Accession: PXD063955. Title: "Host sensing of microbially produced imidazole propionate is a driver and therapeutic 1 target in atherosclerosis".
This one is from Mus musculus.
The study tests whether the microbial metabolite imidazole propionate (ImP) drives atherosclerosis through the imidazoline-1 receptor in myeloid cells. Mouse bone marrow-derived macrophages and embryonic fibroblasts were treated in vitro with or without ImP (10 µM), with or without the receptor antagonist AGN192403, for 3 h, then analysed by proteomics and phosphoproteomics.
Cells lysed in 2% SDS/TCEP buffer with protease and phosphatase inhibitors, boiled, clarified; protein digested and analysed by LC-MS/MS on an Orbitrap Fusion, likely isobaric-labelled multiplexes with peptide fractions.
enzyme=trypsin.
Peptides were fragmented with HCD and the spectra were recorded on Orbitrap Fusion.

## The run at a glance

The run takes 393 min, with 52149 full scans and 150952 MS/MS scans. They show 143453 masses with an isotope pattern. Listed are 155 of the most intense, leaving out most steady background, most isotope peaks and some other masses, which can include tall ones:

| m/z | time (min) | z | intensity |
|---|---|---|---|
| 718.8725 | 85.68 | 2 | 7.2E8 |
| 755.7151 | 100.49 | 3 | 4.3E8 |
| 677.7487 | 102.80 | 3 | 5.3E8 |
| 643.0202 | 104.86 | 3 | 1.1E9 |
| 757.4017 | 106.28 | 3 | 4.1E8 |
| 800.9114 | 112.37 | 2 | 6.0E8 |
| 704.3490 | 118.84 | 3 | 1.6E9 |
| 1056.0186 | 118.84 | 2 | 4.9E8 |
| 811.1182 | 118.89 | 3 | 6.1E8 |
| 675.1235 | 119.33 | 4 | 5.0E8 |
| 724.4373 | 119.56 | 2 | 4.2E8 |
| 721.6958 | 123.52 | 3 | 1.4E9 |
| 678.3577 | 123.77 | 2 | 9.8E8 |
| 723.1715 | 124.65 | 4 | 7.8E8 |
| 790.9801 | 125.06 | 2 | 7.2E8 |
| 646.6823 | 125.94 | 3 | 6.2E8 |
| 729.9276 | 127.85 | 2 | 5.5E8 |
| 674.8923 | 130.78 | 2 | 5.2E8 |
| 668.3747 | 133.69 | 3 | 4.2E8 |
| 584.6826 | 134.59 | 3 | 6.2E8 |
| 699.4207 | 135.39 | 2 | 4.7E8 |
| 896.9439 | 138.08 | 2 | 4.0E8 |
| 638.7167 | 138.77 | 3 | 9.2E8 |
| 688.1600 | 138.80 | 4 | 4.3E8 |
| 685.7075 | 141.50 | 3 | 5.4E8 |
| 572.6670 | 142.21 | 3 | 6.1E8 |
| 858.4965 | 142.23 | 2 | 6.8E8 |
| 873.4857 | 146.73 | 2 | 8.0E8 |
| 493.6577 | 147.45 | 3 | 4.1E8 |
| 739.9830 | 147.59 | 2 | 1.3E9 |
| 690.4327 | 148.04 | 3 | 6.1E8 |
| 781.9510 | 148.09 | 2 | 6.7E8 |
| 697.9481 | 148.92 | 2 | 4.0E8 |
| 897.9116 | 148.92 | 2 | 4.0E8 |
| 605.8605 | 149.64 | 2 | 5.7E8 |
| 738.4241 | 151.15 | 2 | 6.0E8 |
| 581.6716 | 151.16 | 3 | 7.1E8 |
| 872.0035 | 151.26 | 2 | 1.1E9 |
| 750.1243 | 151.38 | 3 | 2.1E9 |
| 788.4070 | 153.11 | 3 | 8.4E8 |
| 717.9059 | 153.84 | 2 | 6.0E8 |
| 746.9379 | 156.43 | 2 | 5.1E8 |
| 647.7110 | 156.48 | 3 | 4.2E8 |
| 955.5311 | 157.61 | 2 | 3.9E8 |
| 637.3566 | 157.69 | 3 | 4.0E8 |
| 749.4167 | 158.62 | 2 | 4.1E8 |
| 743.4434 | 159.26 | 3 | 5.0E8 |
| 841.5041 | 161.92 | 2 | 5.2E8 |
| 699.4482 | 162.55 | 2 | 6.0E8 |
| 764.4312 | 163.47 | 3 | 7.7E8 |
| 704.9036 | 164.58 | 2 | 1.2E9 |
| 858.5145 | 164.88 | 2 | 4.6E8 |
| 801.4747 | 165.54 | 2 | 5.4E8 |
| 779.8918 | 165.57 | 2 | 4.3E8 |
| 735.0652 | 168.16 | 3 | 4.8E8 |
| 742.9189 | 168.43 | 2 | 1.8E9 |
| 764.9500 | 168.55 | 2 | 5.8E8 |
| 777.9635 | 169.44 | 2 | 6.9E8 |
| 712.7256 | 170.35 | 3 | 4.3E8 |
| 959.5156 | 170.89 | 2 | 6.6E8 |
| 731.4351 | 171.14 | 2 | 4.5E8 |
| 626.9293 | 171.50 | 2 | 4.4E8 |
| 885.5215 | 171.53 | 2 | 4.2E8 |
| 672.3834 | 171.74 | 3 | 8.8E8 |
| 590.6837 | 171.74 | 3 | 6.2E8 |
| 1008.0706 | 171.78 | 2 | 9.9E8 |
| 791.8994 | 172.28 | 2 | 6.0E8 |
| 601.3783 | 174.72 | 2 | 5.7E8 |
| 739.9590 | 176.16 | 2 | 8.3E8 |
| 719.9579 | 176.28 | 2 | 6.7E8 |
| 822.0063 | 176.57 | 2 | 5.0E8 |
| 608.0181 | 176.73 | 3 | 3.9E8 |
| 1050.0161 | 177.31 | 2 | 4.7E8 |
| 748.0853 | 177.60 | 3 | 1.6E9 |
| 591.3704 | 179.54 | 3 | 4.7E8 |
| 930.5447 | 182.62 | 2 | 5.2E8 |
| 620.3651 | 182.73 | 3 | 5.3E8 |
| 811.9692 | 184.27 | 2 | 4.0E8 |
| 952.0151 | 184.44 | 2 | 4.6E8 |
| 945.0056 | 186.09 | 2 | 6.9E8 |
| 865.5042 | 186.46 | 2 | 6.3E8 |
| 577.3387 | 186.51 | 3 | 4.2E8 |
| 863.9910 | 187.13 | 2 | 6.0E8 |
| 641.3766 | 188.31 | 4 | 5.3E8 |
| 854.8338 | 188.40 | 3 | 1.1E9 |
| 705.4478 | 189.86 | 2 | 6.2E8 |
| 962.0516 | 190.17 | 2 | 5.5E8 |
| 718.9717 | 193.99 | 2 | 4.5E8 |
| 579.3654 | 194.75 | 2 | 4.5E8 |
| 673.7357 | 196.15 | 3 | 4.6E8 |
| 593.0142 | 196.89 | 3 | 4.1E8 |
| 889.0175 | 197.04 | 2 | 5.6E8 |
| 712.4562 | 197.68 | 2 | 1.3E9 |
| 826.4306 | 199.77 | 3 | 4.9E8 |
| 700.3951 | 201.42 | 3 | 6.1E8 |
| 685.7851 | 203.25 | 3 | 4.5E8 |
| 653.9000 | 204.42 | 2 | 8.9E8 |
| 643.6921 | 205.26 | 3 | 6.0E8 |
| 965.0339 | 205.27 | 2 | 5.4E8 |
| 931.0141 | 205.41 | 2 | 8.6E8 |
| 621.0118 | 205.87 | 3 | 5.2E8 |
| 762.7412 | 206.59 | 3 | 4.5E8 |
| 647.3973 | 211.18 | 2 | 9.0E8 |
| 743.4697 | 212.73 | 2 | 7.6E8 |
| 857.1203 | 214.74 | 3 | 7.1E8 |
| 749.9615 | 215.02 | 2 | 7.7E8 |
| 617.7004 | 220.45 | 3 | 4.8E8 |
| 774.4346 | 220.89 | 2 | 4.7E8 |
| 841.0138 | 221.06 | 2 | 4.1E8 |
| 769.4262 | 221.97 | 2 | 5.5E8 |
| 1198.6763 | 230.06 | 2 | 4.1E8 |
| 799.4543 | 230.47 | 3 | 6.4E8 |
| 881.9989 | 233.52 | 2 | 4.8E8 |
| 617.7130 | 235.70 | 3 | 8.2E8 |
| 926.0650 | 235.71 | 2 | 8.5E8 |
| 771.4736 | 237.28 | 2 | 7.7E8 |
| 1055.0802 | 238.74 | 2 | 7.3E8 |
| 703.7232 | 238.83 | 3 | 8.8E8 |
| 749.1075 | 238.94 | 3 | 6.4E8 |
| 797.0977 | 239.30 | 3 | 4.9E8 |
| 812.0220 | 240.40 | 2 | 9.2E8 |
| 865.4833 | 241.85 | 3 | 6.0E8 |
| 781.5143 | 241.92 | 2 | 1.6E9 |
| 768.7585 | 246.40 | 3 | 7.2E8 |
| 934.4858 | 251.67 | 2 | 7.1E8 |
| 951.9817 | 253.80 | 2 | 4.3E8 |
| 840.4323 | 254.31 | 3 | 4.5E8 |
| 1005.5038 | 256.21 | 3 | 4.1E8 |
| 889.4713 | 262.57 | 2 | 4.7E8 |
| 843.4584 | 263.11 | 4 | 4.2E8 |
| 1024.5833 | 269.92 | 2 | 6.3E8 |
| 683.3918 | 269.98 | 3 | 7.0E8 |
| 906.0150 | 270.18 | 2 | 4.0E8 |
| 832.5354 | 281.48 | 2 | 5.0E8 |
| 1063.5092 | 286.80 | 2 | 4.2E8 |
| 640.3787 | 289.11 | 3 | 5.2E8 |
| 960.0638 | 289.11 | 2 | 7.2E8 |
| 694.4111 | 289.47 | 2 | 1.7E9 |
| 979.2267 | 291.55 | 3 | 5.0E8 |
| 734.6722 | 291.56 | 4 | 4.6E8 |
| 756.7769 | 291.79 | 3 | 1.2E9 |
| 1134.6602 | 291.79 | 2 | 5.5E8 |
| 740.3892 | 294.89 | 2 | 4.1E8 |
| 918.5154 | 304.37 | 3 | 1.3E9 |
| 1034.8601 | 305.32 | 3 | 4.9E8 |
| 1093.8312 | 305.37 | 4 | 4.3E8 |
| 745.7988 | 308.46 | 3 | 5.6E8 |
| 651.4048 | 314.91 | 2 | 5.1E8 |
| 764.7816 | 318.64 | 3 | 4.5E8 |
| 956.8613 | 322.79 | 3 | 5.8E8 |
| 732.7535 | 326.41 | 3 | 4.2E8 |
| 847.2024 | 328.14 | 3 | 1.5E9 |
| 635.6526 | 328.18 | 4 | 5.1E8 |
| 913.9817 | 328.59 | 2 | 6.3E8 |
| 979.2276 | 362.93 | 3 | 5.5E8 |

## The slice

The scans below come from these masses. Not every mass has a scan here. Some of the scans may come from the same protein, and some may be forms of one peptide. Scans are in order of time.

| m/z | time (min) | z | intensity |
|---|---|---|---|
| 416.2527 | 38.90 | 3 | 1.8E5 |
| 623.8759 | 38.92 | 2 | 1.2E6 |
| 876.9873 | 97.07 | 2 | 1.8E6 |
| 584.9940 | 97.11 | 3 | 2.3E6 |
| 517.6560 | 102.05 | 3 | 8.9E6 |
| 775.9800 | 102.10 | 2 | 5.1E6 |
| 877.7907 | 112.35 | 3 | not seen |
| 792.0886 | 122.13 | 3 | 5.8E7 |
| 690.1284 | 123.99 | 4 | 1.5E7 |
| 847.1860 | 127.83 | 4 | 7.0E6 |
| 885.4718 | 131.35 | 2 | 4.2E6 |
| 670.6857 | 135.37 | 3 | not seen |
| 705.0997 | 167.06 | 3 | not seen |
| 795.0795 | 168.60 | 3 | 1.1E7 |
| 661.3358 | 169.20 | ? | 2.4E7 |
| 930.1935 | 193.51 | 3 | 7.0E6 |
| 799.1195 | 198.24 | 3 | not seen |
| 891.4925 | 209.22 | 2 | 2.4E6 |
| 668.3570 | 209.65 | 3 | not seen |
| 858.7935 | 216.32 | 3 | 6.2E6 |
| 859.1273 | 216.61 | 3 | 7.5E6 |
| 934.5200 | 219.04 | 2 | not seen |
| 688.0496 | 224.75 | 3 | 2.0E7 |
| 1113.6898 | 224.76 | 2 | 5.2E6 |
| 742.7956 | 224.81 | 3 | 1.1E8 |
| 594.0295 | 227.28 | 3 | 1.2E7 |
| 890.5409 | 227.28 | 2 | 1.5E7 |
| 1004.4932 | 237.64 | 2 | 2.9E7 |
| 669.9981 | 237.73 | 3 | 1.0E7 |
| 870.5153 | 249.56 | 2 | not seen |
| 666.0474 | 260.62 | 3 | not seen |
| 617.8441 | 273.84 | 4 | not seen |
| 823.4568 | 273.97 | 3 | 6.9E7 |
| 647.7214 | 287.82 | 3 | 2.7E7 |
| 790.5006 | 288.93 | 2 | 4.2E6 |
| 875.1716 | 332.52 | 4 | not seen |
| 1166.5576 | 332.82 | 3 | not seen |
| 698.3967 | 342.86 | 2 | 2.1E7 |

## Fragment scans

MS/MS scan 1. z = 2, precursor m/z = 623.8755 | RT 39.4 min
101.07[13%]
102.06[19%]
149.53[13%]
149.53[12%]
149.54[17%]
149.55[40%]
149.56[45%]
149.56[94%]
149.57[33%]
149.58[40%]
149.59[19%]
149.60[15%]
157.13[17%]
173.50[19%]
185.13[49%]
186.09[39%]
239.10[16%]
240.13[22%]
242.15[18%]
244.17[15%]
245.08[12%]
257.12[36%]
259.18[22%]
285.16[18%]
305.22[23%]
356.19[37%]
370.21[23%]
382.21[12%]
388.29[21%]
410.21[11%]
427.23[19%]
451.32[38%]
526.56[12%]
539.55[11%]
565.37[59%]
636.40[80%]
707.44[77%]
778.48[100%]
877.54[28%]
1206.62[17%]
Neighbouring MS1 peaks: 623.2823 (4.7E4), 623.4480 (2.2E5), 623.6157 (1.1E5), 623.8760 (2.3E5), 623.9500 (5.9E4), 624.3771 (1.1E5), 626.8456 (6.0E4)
Ion assignments:
451.32  y1
565.37  y2
636.40  y3
707.44  y4
778.48  y5
877.54  y6
185.13  b2
242.15  b3
370.21  b4
157.13  a2
186.09  internal GQ
257.12  internal AGQ
285.16  internal GQV
356.19  internal AGQV
101.07  immonium Q
305.22  tag ion
Ranked matches:
1. IAGQVAAANK[TMTpro] - confident, 99%

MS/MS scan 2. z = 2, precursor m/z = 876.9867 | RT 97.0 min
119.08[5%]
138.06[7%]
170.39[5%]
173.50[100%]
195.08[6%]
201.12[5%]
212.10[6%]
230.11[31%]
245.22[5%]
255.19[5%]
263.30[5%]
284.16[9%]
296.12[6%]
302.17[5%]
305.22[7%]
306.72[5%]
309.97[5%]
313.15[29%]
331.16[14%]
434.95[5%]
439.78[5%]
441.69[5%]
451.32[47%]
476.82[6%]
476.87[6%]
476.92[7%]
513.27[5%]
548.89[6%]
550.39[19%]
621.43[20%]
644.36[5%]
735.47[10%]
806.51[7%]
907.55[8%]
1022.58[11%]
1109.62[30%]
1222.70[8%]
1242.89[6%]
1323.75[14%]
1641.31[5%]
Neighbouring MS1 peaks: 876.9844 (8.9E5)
Ion assignments:
451.32  y1
550.39  y2
621.43  y3
735.47  y4
806.51  y5
907.55  y6
1022.58  y7
1109.62  y8
1222.70  y9
1323.75  y10
230.11  b2
331.16  b3
644.36  b6
212.10  b2-18
313.15  b3-18
513.27  b5-18
201.12  internal TV
284.16  internal TVT-18
302.17  internal TVT
305.22  tag ion
Ranked matches:
1. TQTVTISDTANAVK[TMTpro] - confident, 99%

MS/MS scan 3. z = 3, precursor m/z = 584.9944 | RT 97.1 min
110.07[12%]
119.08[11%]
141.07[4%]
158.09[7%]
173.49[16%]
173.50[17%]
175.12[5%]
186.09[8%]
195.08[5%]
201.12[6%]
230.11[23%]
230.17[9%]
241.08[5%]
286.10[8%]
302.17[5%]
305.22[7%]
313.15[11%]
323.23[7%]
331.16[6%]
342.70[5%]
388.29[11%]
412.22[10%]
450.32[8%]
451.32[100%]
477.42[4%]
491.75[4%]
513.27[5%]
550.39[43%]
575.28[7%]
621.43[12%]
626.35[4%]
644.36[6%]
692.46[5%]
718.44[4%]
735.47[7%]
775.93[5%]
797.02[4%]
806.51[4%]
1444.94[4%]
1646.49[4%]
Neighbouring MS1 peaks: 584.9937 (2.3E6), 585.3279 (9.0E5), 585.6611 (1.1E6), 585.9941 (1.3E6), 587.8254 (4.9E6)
The same neutral mass as scan 2, at another charge and at about the same time. The peaks in common include that scan's b2, b3, b6, y1, y2, y3, y4 and y5.
Ion assignments:
451.32  y1
550.39  y2
621.43  y3
735.47  y4
806.51  y5
230.11  b2
331.16  b3
644.36  b6
718.44  y4-17
313.15  b3-18
412.22  b4-18
513.27  b5-18
626.35  b6-18
158.09  internal AN-28
186.09  internal AN
201.12  internal TV
302.17  internal TVT
305.22  tag ion
Ranked matches:
1. TQTVTISDTANAVK[TMTpro] - confident, 99%

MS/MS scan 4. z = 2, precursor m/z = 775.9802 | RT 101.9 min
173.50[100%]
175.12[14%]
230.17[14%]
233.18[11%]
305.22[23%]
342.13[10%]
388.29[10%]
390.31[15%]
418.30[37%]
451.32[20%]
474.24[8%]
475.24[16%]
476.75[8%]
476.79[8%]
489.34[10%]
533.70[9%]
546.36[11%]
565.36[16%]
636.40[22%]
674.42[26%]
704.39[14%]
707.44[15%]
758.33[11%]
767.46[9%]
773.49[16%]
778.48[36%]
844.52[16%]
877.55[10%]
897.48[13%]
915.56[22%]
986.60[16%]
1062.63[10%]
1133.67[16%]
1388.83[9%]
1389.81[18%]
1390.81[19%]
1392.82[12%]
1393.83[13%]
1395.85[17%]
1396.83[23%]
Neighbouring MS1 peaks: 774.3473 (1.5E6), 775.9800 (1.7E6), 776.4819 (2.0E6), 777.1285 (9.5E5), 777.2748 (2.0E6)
Relative to scan 1, this peptide measures about 304.21 Da heavier. Shared peaks include that scan's y1, y2, y3, y4, y5 and y6. Shifted by that mass: scan 1's b2 to 489.34, b3 to 546.36, b4 to 674.42.
Ion assignments:
451.32  y1
565.36  y2
636.40  y3
707.44  y4
778.48  y5
877.55  y6
1062.63  y8
1133.67  y9
418.30  b1
489.34  b2
546.36  b3
674.42  b4
773.49  b5
844.52  b6
915.56  b7
986.60  b8
390.31  a1
767.46  p-17^2
305.22  tag ion
Ranked matches:
1. [TMTpro]-IAGQVAAANK[TMTpro] - confident, 99%

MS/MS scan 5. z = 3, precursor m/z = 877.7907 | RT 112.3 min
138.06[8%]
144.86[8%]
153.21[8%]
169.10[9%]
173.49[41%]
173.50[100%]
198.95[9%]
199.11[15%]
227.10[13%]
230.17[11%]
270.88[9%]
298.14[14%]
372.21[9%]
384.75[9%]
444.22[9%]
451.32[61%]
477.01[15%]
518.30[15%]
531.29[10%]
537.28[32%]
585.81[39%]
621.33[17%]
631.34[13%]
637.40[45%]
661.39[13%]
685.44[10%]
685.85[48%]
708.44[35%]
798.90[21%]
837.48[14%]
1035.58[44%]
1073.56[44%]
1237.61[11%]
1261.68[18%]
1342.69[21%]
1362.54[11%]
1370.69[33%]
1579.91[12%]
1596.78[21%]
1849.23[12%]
Ion assignments:
451.32  y1
637.40  y2
708.44  y3
837.48  y4
1035.58  y6
518.30  y6^2
1261.68  y8
631.34  y8^2
1073.56  b7
537.28  b7^2
585.81  b8^2
621.33  b9^2
1370.69  b10
685.85  b10^2
1596.78  b12
798.90  b12^2
1342.69  a10
169.10  internal PA
199.11  internal PT
227.10  internal EP
298.14  internal EPA
Ranked matches:
1. [TMTpro]-RGEEPAEPAEPEPTEAWK[TMTpro] - confident, 99%

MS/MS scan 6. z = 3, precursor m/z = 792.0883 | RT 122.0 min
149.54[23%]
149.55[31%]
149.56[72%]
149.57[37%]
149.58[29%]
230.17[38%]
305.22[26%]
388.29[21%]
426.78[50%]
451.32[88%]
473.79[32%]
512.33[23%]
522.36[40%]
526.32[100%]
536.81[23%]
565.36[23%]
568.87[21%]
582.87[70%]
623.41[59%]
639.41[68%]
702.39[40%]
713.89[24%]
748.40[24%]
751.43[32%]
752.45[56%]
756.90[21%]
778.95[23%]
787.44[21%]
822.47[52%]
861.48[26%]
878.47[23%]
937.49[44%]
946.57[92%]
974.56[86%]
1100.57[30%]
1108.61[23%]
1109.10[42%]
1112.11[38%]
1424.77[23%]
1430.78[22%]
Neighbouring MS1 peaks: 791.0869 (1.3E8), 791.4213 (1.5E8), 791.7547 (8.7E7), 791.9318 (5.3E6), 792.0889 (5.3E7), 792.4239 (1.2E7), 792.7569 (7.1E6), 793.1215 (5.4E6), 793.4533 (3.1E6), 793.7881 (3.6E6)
Ion assignments:
974.56  y8
305.22  tag ion
Ranked matches:
1. [TMTpro]-ADAQTPEEVGPSEASLRRR as its M+1 isotope - tentative, 60%
2. [TMTpro]-PGASPDPFGPPPQVPSRPNR - doubtful, 15%
3. another sequence or form - doubtful, 25%

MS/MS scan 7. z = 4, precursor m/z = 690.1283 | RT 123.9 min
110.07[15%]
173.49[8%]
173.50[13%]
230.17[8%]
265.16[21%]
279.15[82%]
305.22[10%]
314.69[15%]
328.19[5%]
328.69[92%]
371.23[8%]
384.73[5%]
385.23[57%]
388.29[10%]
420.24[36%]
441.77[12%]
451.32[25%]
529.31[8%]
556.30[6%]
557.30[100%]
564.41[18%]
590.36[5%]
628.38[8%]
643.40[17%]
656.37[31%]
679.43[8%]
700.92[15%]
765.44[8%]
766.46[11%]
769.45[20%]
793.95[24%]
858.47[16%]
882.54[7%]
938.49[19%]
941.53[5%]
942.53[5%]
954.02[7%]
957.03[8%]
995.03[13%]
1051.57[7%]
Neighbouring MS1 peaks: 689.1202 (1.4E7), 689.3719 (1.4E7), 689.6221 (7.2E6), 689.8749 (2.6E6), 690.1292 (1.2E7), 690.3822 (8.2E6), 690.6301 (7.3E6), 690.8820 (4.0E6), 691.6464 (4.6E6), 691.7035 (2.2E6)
Ion assignments:
451.32  y1
564.41  y2
679.43  y3
766.46  y4
643.40  y6^2
700.92  y7^2
765.44  y8^2
793.95  y9^2
858.47  y10^2
938.49  y11^2
995.03  y12^2
1051.57  y13^2
420.24  b1
557.30  b2
279.15  b2^2
656.37  b3
328.69  b3^2
769.45  b4
385.23  b4^2
882.54  b5
441.77  b5^2
529.31  a2
628.38  a3
110.07  immonium H
305.22  tag ion
Ranked matches:
1. [TMTpro]-DHVLLC[Carbamidomethyl]EGEDSK[TMTpro]SDLK[TMTpro] - confident, 99%

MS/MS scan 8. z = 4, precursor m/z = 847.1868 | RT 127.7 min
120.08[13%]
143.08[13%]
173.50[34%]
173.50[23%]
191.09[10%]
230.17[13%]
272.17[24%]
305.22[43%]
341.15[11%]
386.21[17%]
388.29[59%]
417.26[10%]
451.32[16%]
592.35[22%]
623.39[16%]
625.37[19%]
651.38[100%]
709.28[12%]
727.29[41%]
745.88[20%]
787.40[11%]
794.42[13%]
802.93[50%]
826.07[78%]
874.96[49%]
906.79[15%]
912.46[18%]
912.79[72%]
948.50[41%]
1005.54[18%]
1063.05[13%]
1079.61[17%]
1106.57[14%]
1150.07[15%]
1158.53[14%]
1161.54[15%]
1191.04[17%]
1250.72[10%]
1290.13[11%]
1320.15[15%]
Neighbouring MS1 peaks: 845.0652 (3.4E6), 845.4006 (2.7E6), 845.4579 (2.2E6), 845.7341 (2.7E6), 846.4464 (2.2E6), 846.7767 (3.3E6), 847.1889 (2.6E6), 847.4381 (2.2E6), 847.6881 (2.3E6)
Ion assignments:
386.21  y3
1079.61  y7
625.37  y9^2
802.93  y12^2
874.96  y14^2
948.50  y15^2
912.46  y24^3
651.38  b3
745.88  b12^2
794.42  y12-17^2
191.09  a2
623.39  a3
341.15  internal PGGE
120.08  immonium F
305.22  tag ion
Ranked matches:
1. SMK[TMTpro]PPGGESSDLFGSPEEGISSSK[TMTpro]PNR - fairly confident, 90%

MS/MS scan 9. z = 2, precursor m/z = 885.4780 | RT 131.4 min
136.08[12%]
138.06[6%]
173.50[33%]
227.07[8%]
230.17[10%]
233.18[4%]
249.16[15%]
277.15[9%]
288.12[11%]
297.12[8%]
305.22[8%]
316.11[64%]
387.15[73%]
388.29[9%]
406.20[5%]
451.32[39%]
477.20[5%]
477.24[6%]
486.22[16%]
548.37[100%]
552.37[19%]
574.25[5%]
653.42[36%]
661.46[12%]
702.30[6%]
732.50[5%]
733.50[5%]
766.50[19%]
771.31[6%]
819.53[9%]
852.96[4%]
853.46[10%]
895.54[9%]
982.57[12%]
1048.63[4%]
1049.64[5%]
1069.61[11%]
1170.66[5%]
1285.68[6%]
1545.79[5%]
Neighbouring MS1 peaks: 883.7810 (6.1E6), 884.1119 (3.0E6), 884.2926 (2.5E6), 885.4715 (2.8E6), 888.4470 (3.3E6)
Ion assignments:
451.32  y1
548.37  y2
661.46  y3
732.50  y4
819.53  y5
1048.63  y7
277.15  b2
406.20  b3
477.24  b4
574.25  b5-17
249.16  a2
136.08  immonium Y
305.22  tag ion
1049.64  y7 M+1
Ranked matches:
1. YLEANMTQSALPK[TMTpro] - confident, 99%

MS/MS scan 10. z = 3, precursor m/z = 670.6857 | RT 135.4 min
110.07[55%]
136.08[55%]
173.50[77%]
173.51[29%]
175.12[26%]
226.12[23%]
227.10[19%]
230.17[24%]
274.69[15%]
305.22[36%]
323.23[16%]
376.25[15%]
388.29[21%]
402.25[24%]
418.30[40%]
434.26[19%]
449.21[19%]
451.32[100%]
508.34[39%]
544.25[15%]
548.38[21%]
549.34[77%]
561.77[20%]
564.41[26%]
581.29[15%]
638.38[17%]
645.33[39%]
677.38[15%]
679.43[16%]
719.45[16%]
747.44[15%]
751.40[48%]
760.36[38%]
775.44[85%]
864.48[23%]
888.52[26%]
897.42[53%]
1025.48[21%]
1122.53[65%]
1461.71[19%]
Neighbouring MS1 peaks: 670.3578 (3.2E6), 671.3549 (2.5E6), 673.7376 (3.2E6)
Ion assignments:
175.12  y1
402.25  y3
645.33  y5
760.36  y6
897.42  y7
449.21  y7^2
1025.48  y8
1122.53  y9
561.77  y9^2
1461.71  y12
418.30  b1
549.34  b2
775.44  b4
888.52  b5
747.44  a4
226.12  internal PQ
227.10  internal PE
110.07  immonium H
305.22  tag ion
Ranked matches:
1. [TMTpro]-LMPELPQHDQDNLR - confident, 99%

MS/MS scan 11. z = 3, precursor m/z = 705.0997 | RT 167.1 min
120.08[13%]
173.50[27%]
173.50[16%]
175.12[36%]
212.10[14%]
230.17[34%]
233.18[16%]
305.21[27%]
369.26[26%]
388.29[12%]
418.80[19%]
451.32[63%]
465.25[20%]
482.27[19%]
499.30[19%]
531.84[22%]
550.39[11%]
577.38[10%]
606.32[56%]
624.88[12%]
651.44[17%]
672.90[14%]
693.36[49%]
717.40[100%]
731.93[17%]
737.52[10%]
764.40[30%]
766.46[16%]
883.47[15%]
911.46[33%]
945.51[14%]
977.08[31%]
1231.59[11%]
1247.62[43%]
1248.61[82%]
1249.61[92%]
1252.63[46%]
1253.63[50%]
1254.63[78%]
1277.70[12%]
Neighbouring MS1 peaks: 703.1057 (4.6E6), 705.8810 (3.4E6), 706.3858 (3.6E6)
Ion assignments:
451.32  y1
550.39  y2
651.44  y3
766.46  y4
1277.70  y8
737.52  b1
369.26  b1^2
418.80  b2^2
531.84  b4^2
624.88  b5^2
731.93  b7^2
305.21  tag ion
Ranked matches:
1. [TMTpro]-K[TMTpro]VPEWVDTVK[TMTpro] - confident, 99%

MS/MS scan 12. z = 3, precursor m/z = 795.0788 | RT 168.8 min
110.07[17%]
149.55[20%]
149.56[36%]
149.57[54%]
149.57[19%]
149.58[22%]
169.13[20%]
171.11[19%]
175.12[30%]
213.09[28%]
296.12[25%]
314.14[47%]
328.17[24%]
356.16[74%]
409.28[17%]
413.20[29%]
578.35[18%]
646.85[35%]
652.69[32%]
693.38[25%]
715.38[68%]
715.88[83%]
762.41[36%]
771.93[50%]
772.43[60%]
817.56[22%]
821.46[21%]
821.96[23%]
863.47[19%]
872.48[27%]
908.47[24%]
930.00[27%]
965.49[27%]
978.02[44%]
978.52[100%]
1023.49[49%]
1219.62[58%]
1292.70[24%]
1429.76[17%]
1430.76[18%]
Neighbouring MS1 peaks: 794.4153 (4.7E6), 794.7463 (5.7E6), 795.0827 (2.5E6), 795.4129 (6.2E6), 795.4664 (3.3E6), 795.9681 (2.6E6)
Ion assignments:
175.12  y1
762.41  y6
863.47  y7
1023.49  y8
1219.62  y10
578.35  b3
693.38  b4
908.47  b6
965.49  b7
Ranked matches:
1. [TMTpro]-SSVDSQGPTPVC[Carbamidomethyl]TPTFLER as its M+1 isotope - fairly confident, 90%

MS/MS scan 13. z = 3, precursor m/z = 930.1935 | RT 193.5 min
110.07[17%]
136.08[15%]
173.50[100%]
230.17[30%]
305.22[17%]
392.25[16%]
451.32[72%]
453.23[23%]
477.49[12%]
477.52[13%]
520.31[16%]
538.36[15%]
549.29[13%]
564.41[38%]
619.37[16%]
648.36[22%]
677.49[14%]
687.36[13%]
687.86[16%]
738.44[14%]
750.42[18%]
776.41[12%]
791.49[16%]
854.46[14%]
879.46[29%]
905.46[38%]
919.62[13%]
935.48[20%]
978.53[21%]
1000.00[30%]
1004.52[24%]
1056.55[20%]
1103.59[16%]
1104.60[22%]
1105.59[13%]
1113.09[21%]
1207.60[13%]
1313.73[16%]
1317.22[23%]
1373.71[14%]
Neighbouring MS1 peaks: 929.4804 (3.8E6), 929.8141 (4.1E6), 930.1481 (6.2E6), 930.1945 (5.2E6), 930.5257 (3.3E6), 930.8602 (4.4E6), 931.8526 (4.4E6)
Ion assignments:
451.32  y1
564.41  y2
677.49  y3
919.62  y5
791.49  y8^2
392.25  b1
520.31  b2
619.37  b3
750.42  b4
879.46  b5
978.53  b6
1207.60  b9
935.48  b12^2
1000.00  b13^2
1056.55  b14^2
1113.09  b15^2
305.22  tag ion
Ranked matches:
1. [TMTpro]-SQVMEVGGDK[TMTpro]DDEIILK[TMTpro] - confident, 99%
Likely interfering peptide: [TMTpro]-DEVQEVVYFPAVDHDAESK[TMTpro] (3+), giving y2 538.36, b2 549.29, b3 648.36, y4 738.44, b4 776.41, b5 905.46, b6 1004.52, b7 1103.59

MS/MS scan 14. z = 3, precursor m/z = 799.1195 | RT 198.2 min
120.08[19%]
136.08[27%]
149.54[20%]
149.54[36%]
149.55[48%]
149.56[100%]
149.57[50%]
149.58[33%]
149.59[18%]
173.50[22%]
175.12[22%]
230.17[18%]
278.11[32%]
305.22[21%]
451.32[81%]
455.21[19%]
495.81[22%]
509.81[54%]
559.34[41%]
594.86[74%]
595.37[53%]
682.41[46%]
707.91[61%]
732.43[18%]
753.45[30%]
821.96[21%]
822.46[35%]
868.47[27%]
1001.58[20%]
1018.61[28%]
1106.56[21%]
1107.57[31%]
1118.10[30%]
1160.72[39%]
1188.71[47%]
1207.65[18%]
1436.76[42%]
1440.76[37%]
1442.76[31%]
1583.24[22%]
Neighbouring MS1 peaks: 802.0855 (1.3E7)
Ion assignments:
451.32  y1
595.37  y3
682.41  y4
753.45  y5
868.47  y6
1207.65  y9
1018.61  b6
509.81  b6^2
559.34  b7^2
1188.71  b8
594.86  b8^2
707.91  b10^2
821.96  b12^2
1001.58  b6-17
1160.72  a8
455.21  internal PELD
120.08  immonium F
305.22  tag ion
822.46  b12^2 M+1
Ranked matches:
1. [TMTpro]-RPLFAEVAPELDASGSK[TMTpro] - confident, 99%

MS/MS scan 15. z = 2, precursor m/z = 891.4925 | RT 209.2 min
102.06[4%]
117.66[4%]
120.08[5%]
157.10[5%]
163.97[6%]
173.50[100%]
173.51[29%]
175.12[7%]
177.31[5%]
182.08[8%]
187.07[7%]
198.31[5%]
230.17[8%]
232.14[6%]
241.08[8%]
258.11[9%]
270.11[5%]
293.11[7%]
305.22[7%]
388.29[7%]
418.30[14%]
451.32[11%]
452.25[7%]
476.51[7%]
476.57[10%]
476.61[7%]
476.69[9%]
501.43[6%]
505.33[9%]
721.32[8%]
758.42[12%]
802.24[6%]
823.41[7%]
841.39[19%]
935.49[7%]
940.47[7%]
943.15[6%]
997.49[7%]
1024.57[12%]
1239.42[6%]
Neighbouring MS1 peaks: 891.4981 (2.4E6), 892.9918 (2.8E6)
Ion assignments:
451.32  y1
758.42  y3
418.30  b1
505.33  b2
1024.57  b6
102.06  immonium E
120.08  immonium F
305.22  tag ion
Ranked matches:
1. [TMTpro]-LSLNYEC[Carbamidomethyl]FK[TMTpro] - fairly confident, 90%

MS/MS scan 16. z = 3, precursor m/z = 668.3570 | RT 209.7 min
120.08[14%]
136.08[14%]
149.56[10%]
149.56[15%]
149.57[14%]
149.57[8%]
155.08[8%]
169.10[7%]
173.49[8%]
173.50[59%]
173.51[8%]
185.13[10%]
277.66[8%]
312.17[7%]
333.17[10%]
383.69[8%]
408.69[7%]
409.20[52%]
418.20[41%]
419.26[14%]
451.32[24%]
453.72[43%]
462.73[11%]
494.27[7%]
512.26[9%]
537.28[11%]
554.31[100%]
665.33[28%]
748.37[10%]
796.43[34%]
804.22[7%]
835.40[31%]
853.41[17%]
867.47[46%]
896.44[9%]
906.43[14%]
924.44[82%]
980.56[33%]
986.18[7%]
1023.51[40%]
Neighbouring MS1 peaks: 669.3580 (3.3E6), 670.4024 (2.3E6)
Ion assignments:
554.31  y6
277.66  y6^2
796.43  y8
867.47  y9
980.56  y10
419.26  b1
665.33  b3
853.41  b5
924.44  b6
1023.51  b7
312.17  y3-17
537.28  y6-17
748.37  b4-18
835.40  b5-18
906.43  b6-18
896.44  a6
155.08  internal GP
169.10  internal PA
185.13  internal LA
Ranked matches:
1. [TMTpro]-NMDTSAVLAEIPAGPGR - confident, 99%

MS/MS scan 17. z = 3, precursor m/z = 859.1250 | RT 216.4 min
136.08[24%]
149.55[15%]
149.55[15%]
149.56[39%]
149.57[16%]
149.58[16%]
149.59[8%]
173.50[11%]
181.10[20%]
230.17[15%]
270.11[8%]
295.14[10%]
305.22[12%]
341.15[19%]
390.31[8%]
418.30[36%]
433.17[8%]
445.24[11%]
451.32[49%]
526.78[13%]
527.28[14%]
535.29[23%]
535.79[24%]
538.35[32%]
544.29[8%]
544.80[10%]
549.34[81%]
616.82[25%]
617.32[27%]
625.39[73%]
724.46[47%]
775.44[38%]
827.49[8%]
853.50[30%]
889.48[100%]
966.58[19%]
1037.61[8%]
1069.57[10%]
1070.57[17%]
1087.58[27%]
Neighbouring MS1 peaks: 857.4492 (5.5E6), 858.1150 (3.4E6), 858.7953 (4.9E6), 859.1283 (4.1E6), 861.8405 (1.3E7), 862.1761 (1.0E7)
Ion assignments:
451.32  y1
538.35  y2
625.39  y3
724.46  y4
853.50  y5
966.58  y6
1037.61  y7
418.30  b1
549.34  b2
775.44  b4
889.48  b5
1087.58  b7
1069.57  b7-18
390.31  a1
341.15  internal PEN
136.08  immonium Y
305.22  tag ion
1070.57  b7-18 M+1
Ranked matches:
1. [TMTpro]-LMPENPTYGETAIEVSSK[TMTpro] as its M+1 isotope - confident, 99%

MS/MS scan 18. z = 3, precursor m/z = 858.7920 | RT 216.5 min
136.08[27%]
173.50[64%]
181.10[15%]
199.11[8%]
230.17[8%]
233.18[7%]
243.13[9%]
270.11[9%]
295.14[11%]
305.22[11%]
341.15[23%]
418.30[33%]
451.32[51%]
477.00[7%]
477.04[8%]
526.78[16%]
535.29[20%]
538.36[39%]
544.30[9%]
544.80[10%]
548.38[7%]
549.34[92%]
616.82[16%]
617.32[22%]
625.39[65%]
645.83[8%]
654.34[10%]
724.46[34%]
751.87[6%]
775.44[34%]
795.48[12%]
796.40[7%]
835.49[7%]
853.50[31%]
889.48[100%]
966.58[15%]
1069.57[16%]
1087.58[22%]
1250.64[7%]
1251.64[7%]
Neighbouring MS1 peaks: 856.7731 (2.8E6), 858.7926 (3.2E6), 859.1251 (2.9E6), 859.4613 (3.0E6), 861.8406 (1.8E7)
Ion assignments:
451.32  y1
538.36  y2
625.39  y3
724.46  y4
853.50  y5
966.58  y6
418.30  b1
549.34  b2
775.44  b4
889.48  b5
1087.58  b7
1250.64  b8
835.49  y5-18
1069.57  b7-18
181.10  internal PT-18
199.11  internal PT
243.13  internal IE
341.15  internal PEN
136.08  immonium Y
305.22  tag ion
1251.64  b8 M+1
Ranked matches:
1. [TMTpro]-LMPENPTYGETAIEVSSK[TMTpro] - confident, 99%

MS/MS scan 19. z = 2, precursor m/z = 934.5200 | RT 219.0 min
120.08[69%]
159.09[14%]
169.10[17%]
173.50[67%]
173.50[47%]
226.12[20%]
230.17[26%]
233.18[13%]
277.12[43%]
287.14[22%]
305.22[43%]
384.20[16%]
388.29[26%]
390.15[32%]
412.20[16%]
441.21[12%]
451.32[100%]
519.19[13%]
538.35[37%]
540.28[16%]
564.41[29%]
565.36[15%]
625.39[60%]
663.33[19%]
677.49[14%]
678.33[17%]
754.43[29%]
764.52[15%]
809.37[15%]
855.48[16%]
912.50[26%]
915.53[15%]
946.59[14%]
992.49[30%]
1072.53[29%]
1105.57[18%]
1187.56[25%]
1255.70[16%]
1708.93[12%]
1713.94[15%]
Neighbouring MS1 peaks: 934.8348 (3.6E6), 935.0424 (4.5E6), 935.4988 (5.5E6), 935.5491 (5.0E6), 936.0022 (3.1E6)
Ion assignments:
451.32  y1
946.59  y6
678.33  b3
809.37  b4
305.22  tag ion
Ranked matches:
1. [TMTpro]-DEEMIGPILDK[TMTpro] - fairly confident, 90%

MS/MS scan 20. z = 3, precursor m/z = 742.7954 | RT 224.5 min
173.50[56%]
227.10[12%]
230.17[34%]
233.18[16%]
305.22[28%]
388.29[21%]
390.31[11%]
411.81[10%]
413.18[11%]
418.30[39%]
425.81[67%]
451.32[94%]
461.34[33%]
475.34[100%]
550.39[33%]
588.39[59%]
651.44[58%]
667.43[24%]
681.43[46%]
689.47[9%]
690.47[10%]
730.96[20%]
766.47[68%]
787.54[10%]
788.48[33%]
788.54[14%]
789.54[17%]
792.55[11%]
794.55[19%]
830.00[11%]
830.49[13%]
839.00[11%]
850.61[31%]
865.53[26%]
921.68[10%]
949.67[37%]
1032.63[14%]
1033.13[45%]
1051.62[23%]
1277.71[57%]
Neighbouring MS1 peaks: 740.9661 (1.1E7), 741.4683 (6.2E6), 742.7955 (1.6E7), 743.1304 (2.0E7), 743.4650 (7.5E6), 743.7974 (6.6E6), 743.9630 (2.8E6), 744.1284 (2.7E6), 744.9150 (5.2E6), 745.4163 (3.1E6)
Against scan 11, the neutral mass is about 113.09 Da heavier. The peaks in common include scan 11's y1, y2, y3, y4 and y8. Shifted by that mass, divided by the ion's charge: that scan's b1 to 850.61 (b2 here), b1^2 to 425.81 (b2^2 here), b2^2 to 475.34 (b3^2 here), b4^2 to 588.39 (b5^2 here), b5^2 to 681.43 (b6^2 here).
Ion assignments:
451.32  y1
550.39  y2
651.44  y3
766.47  y4
865.53  y5
1051.62  y6
1277.71  y8
418.30  b1
850.61  b2
425.81  b2^2
949.67  b3
475.34  b3^2
588.39  b5^2
681.43  b6^2
730.96  b7^2
788.48  b8^2
839.00  b9^2
830.00  b9-18^2
830.49  b9-17^2
390.31  a1
921.68  a3
227.10  internal PE
413.18  internal PEW
305.22  tag ion
Ranked matches:
1. [TMTpro]-LK[TMTpro]VPEWVDTVK[TMTpro] - confident, 99%

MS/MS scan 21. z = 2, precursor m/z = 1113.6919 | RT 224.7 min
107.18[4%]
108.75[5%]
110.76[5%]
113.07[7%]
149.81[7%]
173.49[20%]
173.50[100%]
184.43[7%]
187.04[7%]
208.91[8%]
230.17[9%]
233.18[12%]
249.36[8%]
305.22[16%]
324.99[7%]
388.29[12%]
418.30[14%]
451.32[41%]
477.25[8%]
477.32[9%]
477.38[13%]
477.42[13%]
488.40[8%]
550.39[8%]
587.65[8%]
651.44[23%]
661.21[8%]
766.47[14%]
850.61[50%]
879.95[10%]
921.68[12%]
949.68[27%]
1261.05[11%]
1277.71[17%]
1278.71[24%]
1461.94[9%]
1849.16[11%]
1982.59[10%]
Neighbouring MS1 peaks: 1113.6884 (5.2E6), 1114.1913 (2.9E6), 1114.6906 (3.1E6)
The same neutral mass as scan 20, in a different charge state and at about the same time. Recurring here: scan 20's b1, b2, b3, y1, y2, y3, y4 and y8.
Ion assignments:
451.32  y1
550.39  y2
651.44  y3
766.47  y4
1277.71  y8
418.30  b1
850.61  b2
949.68  b3
921.68  a3
305.22  tag ion
1278.71  y8 M+1
Ranked matches:
1. [TMTpro]-LK[TMTpro]VPEWVDTVK[TMTpro] - confident, 99%

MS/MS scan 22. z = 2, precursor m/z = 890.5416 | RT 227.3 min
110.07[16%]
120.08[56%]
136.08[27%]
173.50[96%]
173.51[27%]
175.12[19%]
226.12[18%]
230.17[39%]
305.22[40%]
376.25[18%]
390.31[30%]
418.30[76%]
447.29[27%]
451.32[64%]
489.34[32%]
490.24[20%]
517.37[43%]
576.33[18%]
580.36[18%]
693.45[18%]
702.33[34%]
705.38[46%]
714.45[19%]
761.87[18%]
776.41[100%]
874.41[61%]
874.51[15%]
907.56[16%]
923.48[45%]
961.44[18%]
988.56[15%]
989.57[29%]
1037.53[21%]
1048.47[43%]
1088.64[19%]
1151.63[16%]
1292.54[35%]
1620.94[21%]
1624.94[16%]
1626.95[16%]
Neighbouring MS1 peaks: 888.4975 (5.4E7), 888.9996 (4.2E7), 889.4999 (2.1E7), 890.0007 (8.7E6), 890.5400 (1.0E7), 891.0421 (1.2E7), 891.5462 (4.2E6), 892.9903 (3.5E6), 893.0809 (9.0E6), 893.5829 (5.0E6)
Ion assignments:
451.32  y1
580.36  y2
693.45  y3
418.30  b1
517.37  b2
988.56  b6
390.31  a1
305.22  tag ion
Ranked matches:
1. [TMTpro]-LVLEDNVLEK[TMTpro] - confident, 99%

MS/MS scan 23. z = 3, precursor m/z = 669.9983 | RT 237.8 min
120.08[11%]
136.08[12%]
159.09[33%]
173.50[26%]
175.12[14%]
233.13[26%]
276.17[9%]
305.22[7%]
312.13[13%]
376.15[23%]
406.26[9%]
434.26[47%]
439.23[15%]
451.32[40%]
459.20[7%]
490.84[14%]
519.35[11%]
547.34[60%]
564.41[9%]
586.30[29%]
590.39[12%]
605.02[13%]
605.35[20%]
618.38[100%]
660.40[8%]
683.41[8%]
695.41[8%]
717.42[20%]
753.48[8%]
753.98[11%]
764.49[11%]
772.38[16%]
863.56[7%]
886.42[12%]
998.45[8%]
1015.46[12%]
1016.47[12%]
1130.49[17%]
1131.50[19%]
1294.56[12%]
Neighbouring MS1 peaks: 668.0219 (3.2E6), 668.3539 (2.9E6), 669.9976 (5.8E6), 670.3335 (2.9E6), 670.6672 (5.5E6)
Ion assignments:
175.12  y1
276.17  y2
439.23  y3
586.30  y4
772.38  y5
886.42  y6
1015.46  y7
1130.49  y8
434.26  b1
547.34  b2
618.38  b3
998.45  y7-17
406.26  a1
519.35  a2
590.39  a3
376.15  internal PYD
120.08  immonium F
136.08  immonium Y
159.09  immonium W
305.22  tag ion
1016.47  y7 M+1
1131.50  y8 M+1
Ranked matches:
1. [TMTpro]-ELAPYDENWFYTR - confident, 99%

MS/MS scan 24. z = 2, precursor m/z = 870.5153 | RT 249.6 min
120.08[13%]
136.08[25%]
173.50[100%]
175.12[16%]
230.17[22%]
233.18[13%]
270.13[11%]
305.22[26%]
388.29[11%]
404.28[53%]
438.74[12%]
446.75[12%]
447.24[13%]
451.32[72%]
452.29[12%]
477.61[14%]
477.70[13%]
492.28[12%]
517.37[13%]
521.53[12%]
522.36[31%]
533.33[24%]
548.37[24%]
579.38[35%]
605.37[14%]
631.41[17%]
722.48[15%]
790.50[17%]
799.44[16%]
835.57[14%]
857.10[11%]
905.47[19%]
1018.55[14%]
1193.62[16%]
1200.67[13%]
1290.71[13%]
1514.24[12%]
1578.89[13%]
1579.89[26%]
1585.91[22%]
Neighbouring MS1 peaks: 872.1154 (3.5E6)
Ion assignments:
451.32  y1
522.36  y2
722.48  y4
404.28  b1
533.33  b2
905.47  b5
1018.55  b6
1200.67  b8-18
305.22  tag ion
Ranked matches:
1. [TMTpro]-VEEGWLSLAK[TMTpro] - confident, 99%

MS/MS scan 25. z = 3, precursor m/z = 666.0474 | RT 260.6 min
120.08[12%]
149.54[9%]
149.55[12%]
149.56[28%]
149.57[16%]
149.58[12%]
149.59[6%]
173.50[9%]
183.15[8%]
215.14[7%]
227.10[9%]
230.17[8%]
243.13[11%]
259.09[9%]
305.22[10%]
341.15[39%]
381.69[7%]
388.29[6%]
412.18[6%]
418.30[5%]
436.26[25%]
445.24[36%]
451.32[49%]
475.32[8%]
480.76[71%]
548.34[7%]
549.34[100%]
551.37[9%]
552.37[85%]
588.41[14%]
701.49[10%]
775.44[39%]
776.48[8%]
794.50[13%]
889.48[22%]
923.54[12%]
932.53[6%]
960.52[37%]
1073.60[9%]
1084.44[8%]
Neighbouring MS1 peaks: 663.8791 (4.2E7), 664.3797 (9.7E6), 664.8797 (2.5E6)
Ion assignments:
451.32  y1
552.37  y2
794.50  y4
923.54  y5
436.26  b1
549.34  b2
775.44  b4
889.48  b5
960.52  b6
1073.60  b7
776.48  y4-18
932.53  a6
215.14  internal IT
227.10  internal PE
243.13  internal LE
259.09  internal EE
341.15  internal PEN
412.18  internal PENA
305.22  tag ion
Ranked matches:
1. [TMTpro]-MIPENALEEITK[TMTpro] - confident, 99%

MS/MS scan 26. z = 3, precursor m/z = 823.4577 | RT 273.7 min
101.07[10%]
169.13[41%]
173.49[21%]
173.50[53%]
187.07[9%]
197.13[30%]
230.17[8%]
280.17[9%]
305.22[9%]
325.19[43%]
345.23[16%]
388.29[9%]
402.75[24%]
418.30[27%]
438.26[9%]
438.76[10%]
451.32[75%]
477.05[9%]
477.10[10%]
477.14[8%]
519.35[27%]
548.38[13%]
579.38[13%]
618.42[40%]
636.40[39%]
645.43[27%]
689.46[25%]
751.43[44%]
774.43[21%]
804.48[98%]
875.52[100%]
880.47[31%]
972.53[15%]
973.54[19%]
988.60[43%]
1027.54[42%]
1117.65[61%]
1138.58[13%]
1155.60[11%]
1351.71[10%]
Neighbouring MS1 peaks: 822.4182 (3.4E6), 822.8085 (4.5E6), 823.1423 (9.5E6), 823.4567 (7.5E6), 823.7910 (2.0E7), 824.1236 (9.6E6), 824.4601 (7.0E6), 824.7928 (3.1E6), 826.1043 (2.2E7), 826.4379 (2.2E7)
Ion assignments:
451.32  y1
579.38  y2
636.40  y3
751.43  y4
880.47  y5
1027.54  y6
1155.60  y7
1351.71  y9
418.30  b1
519.35  b2
618.42  b3
689.46  b4
804.48  b5
875.52  b6
988.60  b7
1117.65  b8
1138.58  y7-17
169.13  internal PV-28
187.07  internal AD
197.13  internal PV
325.19  internal PVQ
101.07  immonium Q
305.22  tag ion
Ranked matches:
1. [TMTpro]-LTVADALEPVQFEDGQK[TMTpro] - confident, 99%

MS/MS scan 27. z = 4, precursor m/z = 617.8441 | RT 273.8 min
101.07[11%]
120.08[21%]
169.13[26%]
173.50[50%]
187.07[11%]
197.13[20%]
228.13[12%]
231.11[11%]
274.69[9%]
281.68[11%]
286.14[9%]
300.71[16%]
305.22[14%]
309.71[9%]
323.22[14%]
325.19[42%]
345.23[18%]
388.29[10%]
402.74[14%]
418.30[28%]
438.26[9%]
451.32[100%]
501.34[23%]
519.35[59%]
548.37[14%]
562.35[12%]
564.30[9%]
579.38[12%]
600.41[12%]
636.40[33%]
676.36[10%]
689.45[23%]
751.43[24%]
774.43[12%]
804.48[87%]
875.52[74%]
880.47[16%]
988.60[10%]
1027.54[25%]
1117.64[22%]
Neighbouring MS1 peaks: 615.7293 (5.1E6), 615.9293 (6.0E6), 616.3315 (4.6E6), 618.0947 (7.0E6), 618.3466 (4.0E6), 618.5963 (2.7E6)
The same neutral mass as scan 26, in a different charge state and at about the same time. Shared peaks include that scan's b7, b8, y1, y2, y3, y4, y5 and y6.
Ion assignments:
451.32  y1
579.38  y2
636.40  y3
751.43  y4
880.47  y5
1027.54  y6
676.36  y9^2
418.30  b1
519.35  b2
689.45  b4
804.48  b5
875.52  b6
988.60  b7
1117.64  b8
562.35  y2-17
281.68  y2-17^2
501.34  b2-18
600.41  b3-18
169.13  internal PV-28
187.07  internal AD
197.13  internal PV
228.13  internal VQ
286.14  internal VAD
325.19  internal PVQ
101.07  immonium Q
120.08  immonium F
305.22  tag ion
Ranked matches:
1. [TMTpro]-LTVADALEPVQFEDGQK[TMTpro] - confident, 99%

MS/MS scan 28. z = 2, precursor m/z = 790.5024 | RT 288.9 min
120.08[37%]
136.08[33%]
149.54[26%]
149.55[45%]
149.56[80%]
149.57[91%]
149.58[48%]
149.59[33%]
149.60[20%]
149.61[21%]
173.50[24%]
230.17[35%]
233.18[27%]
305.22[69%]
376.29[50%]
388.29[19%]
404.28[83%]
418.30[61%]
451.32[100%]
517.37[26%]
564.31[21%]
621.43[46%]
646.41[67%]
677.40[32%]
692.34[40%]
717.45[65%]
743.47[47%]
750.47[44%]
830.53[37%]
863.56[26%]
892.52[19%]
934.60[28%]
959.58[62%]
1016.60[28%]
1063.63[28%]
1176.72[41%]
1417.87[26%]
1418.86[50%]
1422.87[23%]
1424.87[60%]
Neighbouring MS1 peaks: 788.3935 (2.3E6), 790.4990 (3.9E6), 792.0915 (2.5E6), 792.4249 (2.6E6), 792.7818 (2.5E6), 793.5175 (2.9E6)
Ion assignments:
451.32  y1
863.56  y5
1063.63  y7
1176.72  y8
404.28  b1
517.37  b2
717.45  b4
1016.60  b7
376.29  a1
305.22  tag ion
Ranked matches:
1. [TMTpro]-VLAEVEALK[TMTpro] - leaning, 75%
2. [TMTpro]-VLEAVEALK[TMTpro] - doubtful, 20%

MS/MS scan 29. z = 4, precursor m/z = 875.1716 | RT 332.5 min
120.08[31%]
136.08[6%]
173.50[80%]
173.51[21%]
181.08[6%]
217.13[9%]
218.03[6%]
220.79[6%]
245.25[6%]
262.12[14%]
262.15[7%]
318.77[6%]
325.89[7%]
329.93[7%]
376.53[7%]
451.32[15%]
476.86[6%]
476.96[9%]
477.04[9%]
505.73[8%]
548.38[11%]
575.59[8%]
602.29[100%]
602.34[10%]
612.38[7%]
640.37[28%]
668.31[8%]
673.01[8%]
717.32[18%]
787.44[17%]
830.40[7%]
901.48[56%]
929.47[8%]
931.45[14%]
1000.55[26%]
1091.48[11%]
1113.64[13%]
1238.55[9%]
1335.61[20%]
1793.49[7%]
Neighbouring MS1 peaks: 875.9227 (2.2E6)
Ion assignments:
262.15  y2
602.29  y5
717.32  y6
830.40  y7
931.45  y8
1091.48  y9
1238.55  y10
1335.61  y11
668.31  y11^2
640.37  b3
787.44  b4
901.48  b5
1000.55  b6
1113.64  b7
262.12  internal FN
120.08  immonium F
Ranked matches:
1. [TMTpro]-STFFNVLTNSQASAENFPFC[Carbamidomethyl]TIDPNESR - fairly confident, 90%

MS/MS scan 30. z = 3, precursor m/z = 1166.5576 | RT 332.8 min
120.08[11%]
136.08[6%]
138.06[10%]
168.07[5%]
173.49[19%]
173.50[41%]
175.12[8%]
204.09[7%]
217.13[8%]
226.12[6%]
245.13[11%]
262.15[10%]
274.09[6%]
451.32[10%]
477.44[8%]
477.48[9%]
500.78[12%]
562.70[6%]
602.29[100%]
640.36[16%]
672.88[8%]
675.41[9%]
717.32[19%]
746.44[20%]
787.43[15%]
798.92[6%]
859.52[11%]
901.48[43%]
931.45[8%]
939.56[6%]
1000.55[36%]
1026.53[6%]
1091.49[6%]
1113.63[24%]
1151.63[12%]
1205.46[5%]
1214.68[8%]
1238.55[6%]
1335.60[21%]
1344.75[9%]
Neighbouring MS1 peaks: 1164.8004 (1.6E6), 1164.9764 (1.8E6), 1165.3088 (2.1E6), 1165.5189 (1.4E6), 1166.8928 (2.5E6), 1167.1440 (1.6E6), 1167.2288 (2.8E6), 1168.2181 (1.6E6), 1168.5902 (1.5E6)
The same neutral mass as scan 29, at another charge and at about the same time. Recurring here: scan 29's b7, y2, y5, y6, y8, y9, y10 and y11.
Ion assignments:
175.12  y1
262.15  y2
602.29  y5
717.32  y6
931.45  y8
1091.49  y9
1238.55  y10
1335.60  y11
640.36  b3
787.43  b4
901.48  b5
1000.55  b6
1113.63  b7
1214.68  b8
245.13  y2-17
120.08  immonium F
Ranked matches:
1. [TMTpro]-STFFNVLTNSQASAENFPFC[Carbamidomethyl]TIDPNESR - confident, 99%

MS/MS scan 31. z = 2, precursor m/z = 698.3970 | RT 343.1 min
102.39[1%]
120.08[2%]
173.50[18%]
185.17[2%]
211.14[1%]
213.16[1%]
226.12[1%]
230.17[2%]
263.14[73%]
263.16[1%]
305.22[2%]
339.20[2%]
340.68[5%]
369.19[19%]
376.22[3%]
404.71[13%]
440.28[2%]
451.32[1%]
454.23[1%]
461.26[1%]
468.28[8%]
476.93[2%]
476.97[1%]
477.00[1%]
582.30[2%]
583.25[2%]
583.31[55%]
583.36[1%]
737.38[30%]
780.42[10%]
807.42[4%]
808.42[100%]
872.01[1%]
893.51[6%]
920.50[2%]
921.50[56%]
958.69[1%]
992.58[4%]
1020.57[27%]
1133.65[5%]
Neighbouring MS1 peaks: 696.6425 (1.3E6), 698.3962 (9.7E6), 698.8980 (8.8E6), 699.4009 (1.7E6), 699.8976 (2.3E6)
Ion assignments:
263.14  y2
376.22  y3
468.28  b1
583.31  b2
737.38  b4
808.42  b5
921.50  b6
1020.57  b7
1133.65  b8
440.28  a1
780.42  a5
893.51  a6
992.58  a7
185.17  internal LV-28
211.14  internal IP
213.16  internal LV
226.12  internal PGA
339.20  internal PGAL
120.08  immonium F
305.22  tag ion
Ranked matches:
1. [TMTpro]-YDPGALVIPF - confident, 99%

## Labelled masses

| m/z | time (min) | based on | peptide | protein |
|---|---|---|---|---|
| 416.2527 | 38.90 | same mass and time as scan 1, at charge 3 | IAGQVAAANK[TMTpro] | Rps19 |
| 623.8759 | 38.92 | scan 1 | IAGQVAAANK[TMTpro] | Rps19 |
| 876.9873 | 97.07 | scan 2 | TQTVTISDTANAVK[TMTpro] | Epb41 |
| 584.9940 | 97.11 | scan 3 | TQTVTISDTANAVK[TMTpro] | Epb41 |
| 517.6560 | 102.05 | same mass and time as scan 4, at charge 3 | [TMTpro]-IAGQVAAANK[TMTpro] | Rps19 |
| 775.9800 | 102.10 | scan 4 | [TMTpro]-IAGQVAAANK[TMTpro] | Rps19 |
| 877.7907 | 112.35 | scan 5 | [TMTpro]-RGEEPAEPAEPEPTEAWK[TMTpro] | Epb41 |
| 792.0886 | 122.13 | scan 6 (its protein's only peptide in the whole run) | [TMTpro]-ADAQTPEEVGPSEASLRRR as its M+1 isotope (uncertain) | Vma22, if the peptide is right (rests on one peptide) |
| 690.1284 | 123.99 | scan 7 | [TMTpro]-DHVLLC[Carbamidomethyl]EGEDSK[TMTpro]SDLK[TMTpro] | Jpt2 |
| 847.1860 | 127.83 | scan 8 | SMK[TMTpro]PPGGESSDLFGSPEEGISSSK[TMTpro]PNR | Jpt2 |
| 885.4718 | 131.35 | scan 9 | YLEANMTQSALPK[TMTpro] | Ola1 |
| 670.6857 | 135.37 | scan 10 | [TMTpro]-LMPELPQHDQDNLR | Ltn1 |
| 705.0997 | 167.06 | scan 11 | [TMTpro]-K[TMTpro]VPEWVDTVK[TMTpro] | Rps19 |
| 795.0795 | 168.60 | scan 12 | [TMTpro]-SSVDSQGPTPVC[Carbamidomethyl]TPTFLER as its M+1 isotope | Nifk |
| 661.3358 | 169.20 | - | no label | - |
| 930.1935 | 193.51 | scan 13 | [TMTpro]-SQVMEVGGDK[TMTpro]DDEIILK[TMTpro] | Nifk |
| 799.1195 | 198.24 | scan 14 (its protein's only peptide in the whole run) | [TMTpro]-RPLFAEVAPELDASGSK[TMTpro] | Magee1 (rests on one peptide) |
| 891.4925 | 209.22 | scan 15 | [TMTpro]-LSLNYEC[Carbamidomethyl]FK[TMTpro] | Ltn1 |
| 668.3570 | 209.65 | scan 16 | [TMTpro]-NMDTSAVLAEIPAGPGR | Nrbp1 |
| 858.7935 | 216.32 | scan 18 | [TMTpro]-LMPENPTYGETAIEVSSK[TMTpro] | Ltn1 |
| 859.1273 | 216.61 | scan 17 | [TMTpro]-LMPENPTYGETAIEVSSK[TMTpro] as its M+1 isotope | Ltn1 |
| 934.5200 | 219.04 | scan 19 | [TMTpro]-DEEMIGPILDK[TMTpro] | Ola1 |
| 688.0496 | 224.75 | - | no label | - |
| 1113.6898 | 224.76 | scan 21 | [TMTpro]-LK[TMTpro]VPEWVDTVK[TMTpro] | Rps19 |
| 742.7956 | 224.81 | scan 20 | [TMTpro]-LK[TMTpro]VPEWVDTVK[TMTpro] | Rps19 |
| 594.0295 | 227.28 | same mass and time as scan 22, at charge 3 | [TMTpro]-LVLEDNVLEK[TMTpro] | Ltn1 |
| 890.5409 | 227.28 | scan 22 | [TMTpro]-LVLEDNVLEK[TMTpro] | Ltn1 |
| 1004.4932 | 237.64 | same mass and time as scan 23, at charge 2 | [TMTpro]-ELAPYDENWFYTR | Rps19 |
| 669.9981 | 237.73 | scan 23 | [TMTpro]-ELAPYDENWFYTR | Rps19 |
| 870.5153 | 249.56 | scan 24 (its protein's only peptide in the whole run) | [TMTpro]-VEEGWLSLAK[TMTpro] | Vma22 (rests on one peptide) |
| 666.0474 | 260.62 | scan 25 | [TMTpro]-MIPENALEEITK[TMTpro] | Nrbp1 |
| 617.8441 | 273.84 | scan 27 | [TMTpro]-LTVADALEPVQFEDGQK[TMTpro] | Prkar1a |
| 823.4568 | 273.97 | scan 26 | [TMTpro]-LTVADALEPVQFEDGQK[TMTpro] | Prkar1a |
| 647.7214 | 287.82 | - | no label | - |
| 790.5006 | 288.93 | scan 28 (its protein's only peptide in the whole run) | [TMTpro]-VLAEVEALK[TMTpro] (uncertain) | Egln2, if the peptide is right (rests on one peptide) |
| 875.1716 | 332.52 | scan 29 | [TMTpro]-STFFNVLTNSQASAENFPFC[Carbamidomethyl]TIDPNESR | Ola1 |
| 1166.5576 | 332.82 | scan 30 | [TMTpro]-STFFNVLTNSQASAENFPFC[Carbamidomethyl]TIDPNESR | Ola1 |
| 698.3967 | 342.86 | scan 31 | [TMTpro]-YDPGALVIPF | Ola1 |

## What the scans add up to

- Scans 1, 4, 11, 20, 21 and 23: 4 peptides of Small ribosomal subunit protein eS19 (Rps19, Q9CZX8). These scans cover residues 28-38, 44-56 and 134-143 of its 145 residues.
- Scans 2, 3 and 5: 2 peptides of Protein 4.1 (Epb41, P48193). These scans cover residues 592-609 and 728-741 of its 858 residues.
- Scans 7 and 8: 2 peptides of Jupiter microtubule associated homolog 2 (Jpt2, Q6PGH2). These scans cover residues 16-42 and 113-128 of its 190 residues.
- Scans 9, 19, 29, 30 and 31: 4 peptides of Obg-like ATPase 1 (Ola1, Q9CZ30). These scans cover residues 36-63, 156-166, 254-263 and 282-294 of its 396 residues.
- Scans 10, 15, 17, 18 and 22: 4 peptides of E3 ubiquitin-protein ligase listerin (Ltn1, Q6A009). These scans cover residues 974-982, 1015-1024, 1409-1422 and 1520-1537 of its 1767 residues.
- Scans 12 and 13: 2 peptides of MKI67 FHA domain-interacting nucleolar phosphoprotein (Nifk, Q91VE6). These scans cover residues 249-267 and 270-286 of its 317 residues.
- Scans 16 and 25: 2 peptides of Nuclear receptor-binding protein (Nrbp1, Q99J45). These scans cover residues 347-375 of its 535 residues.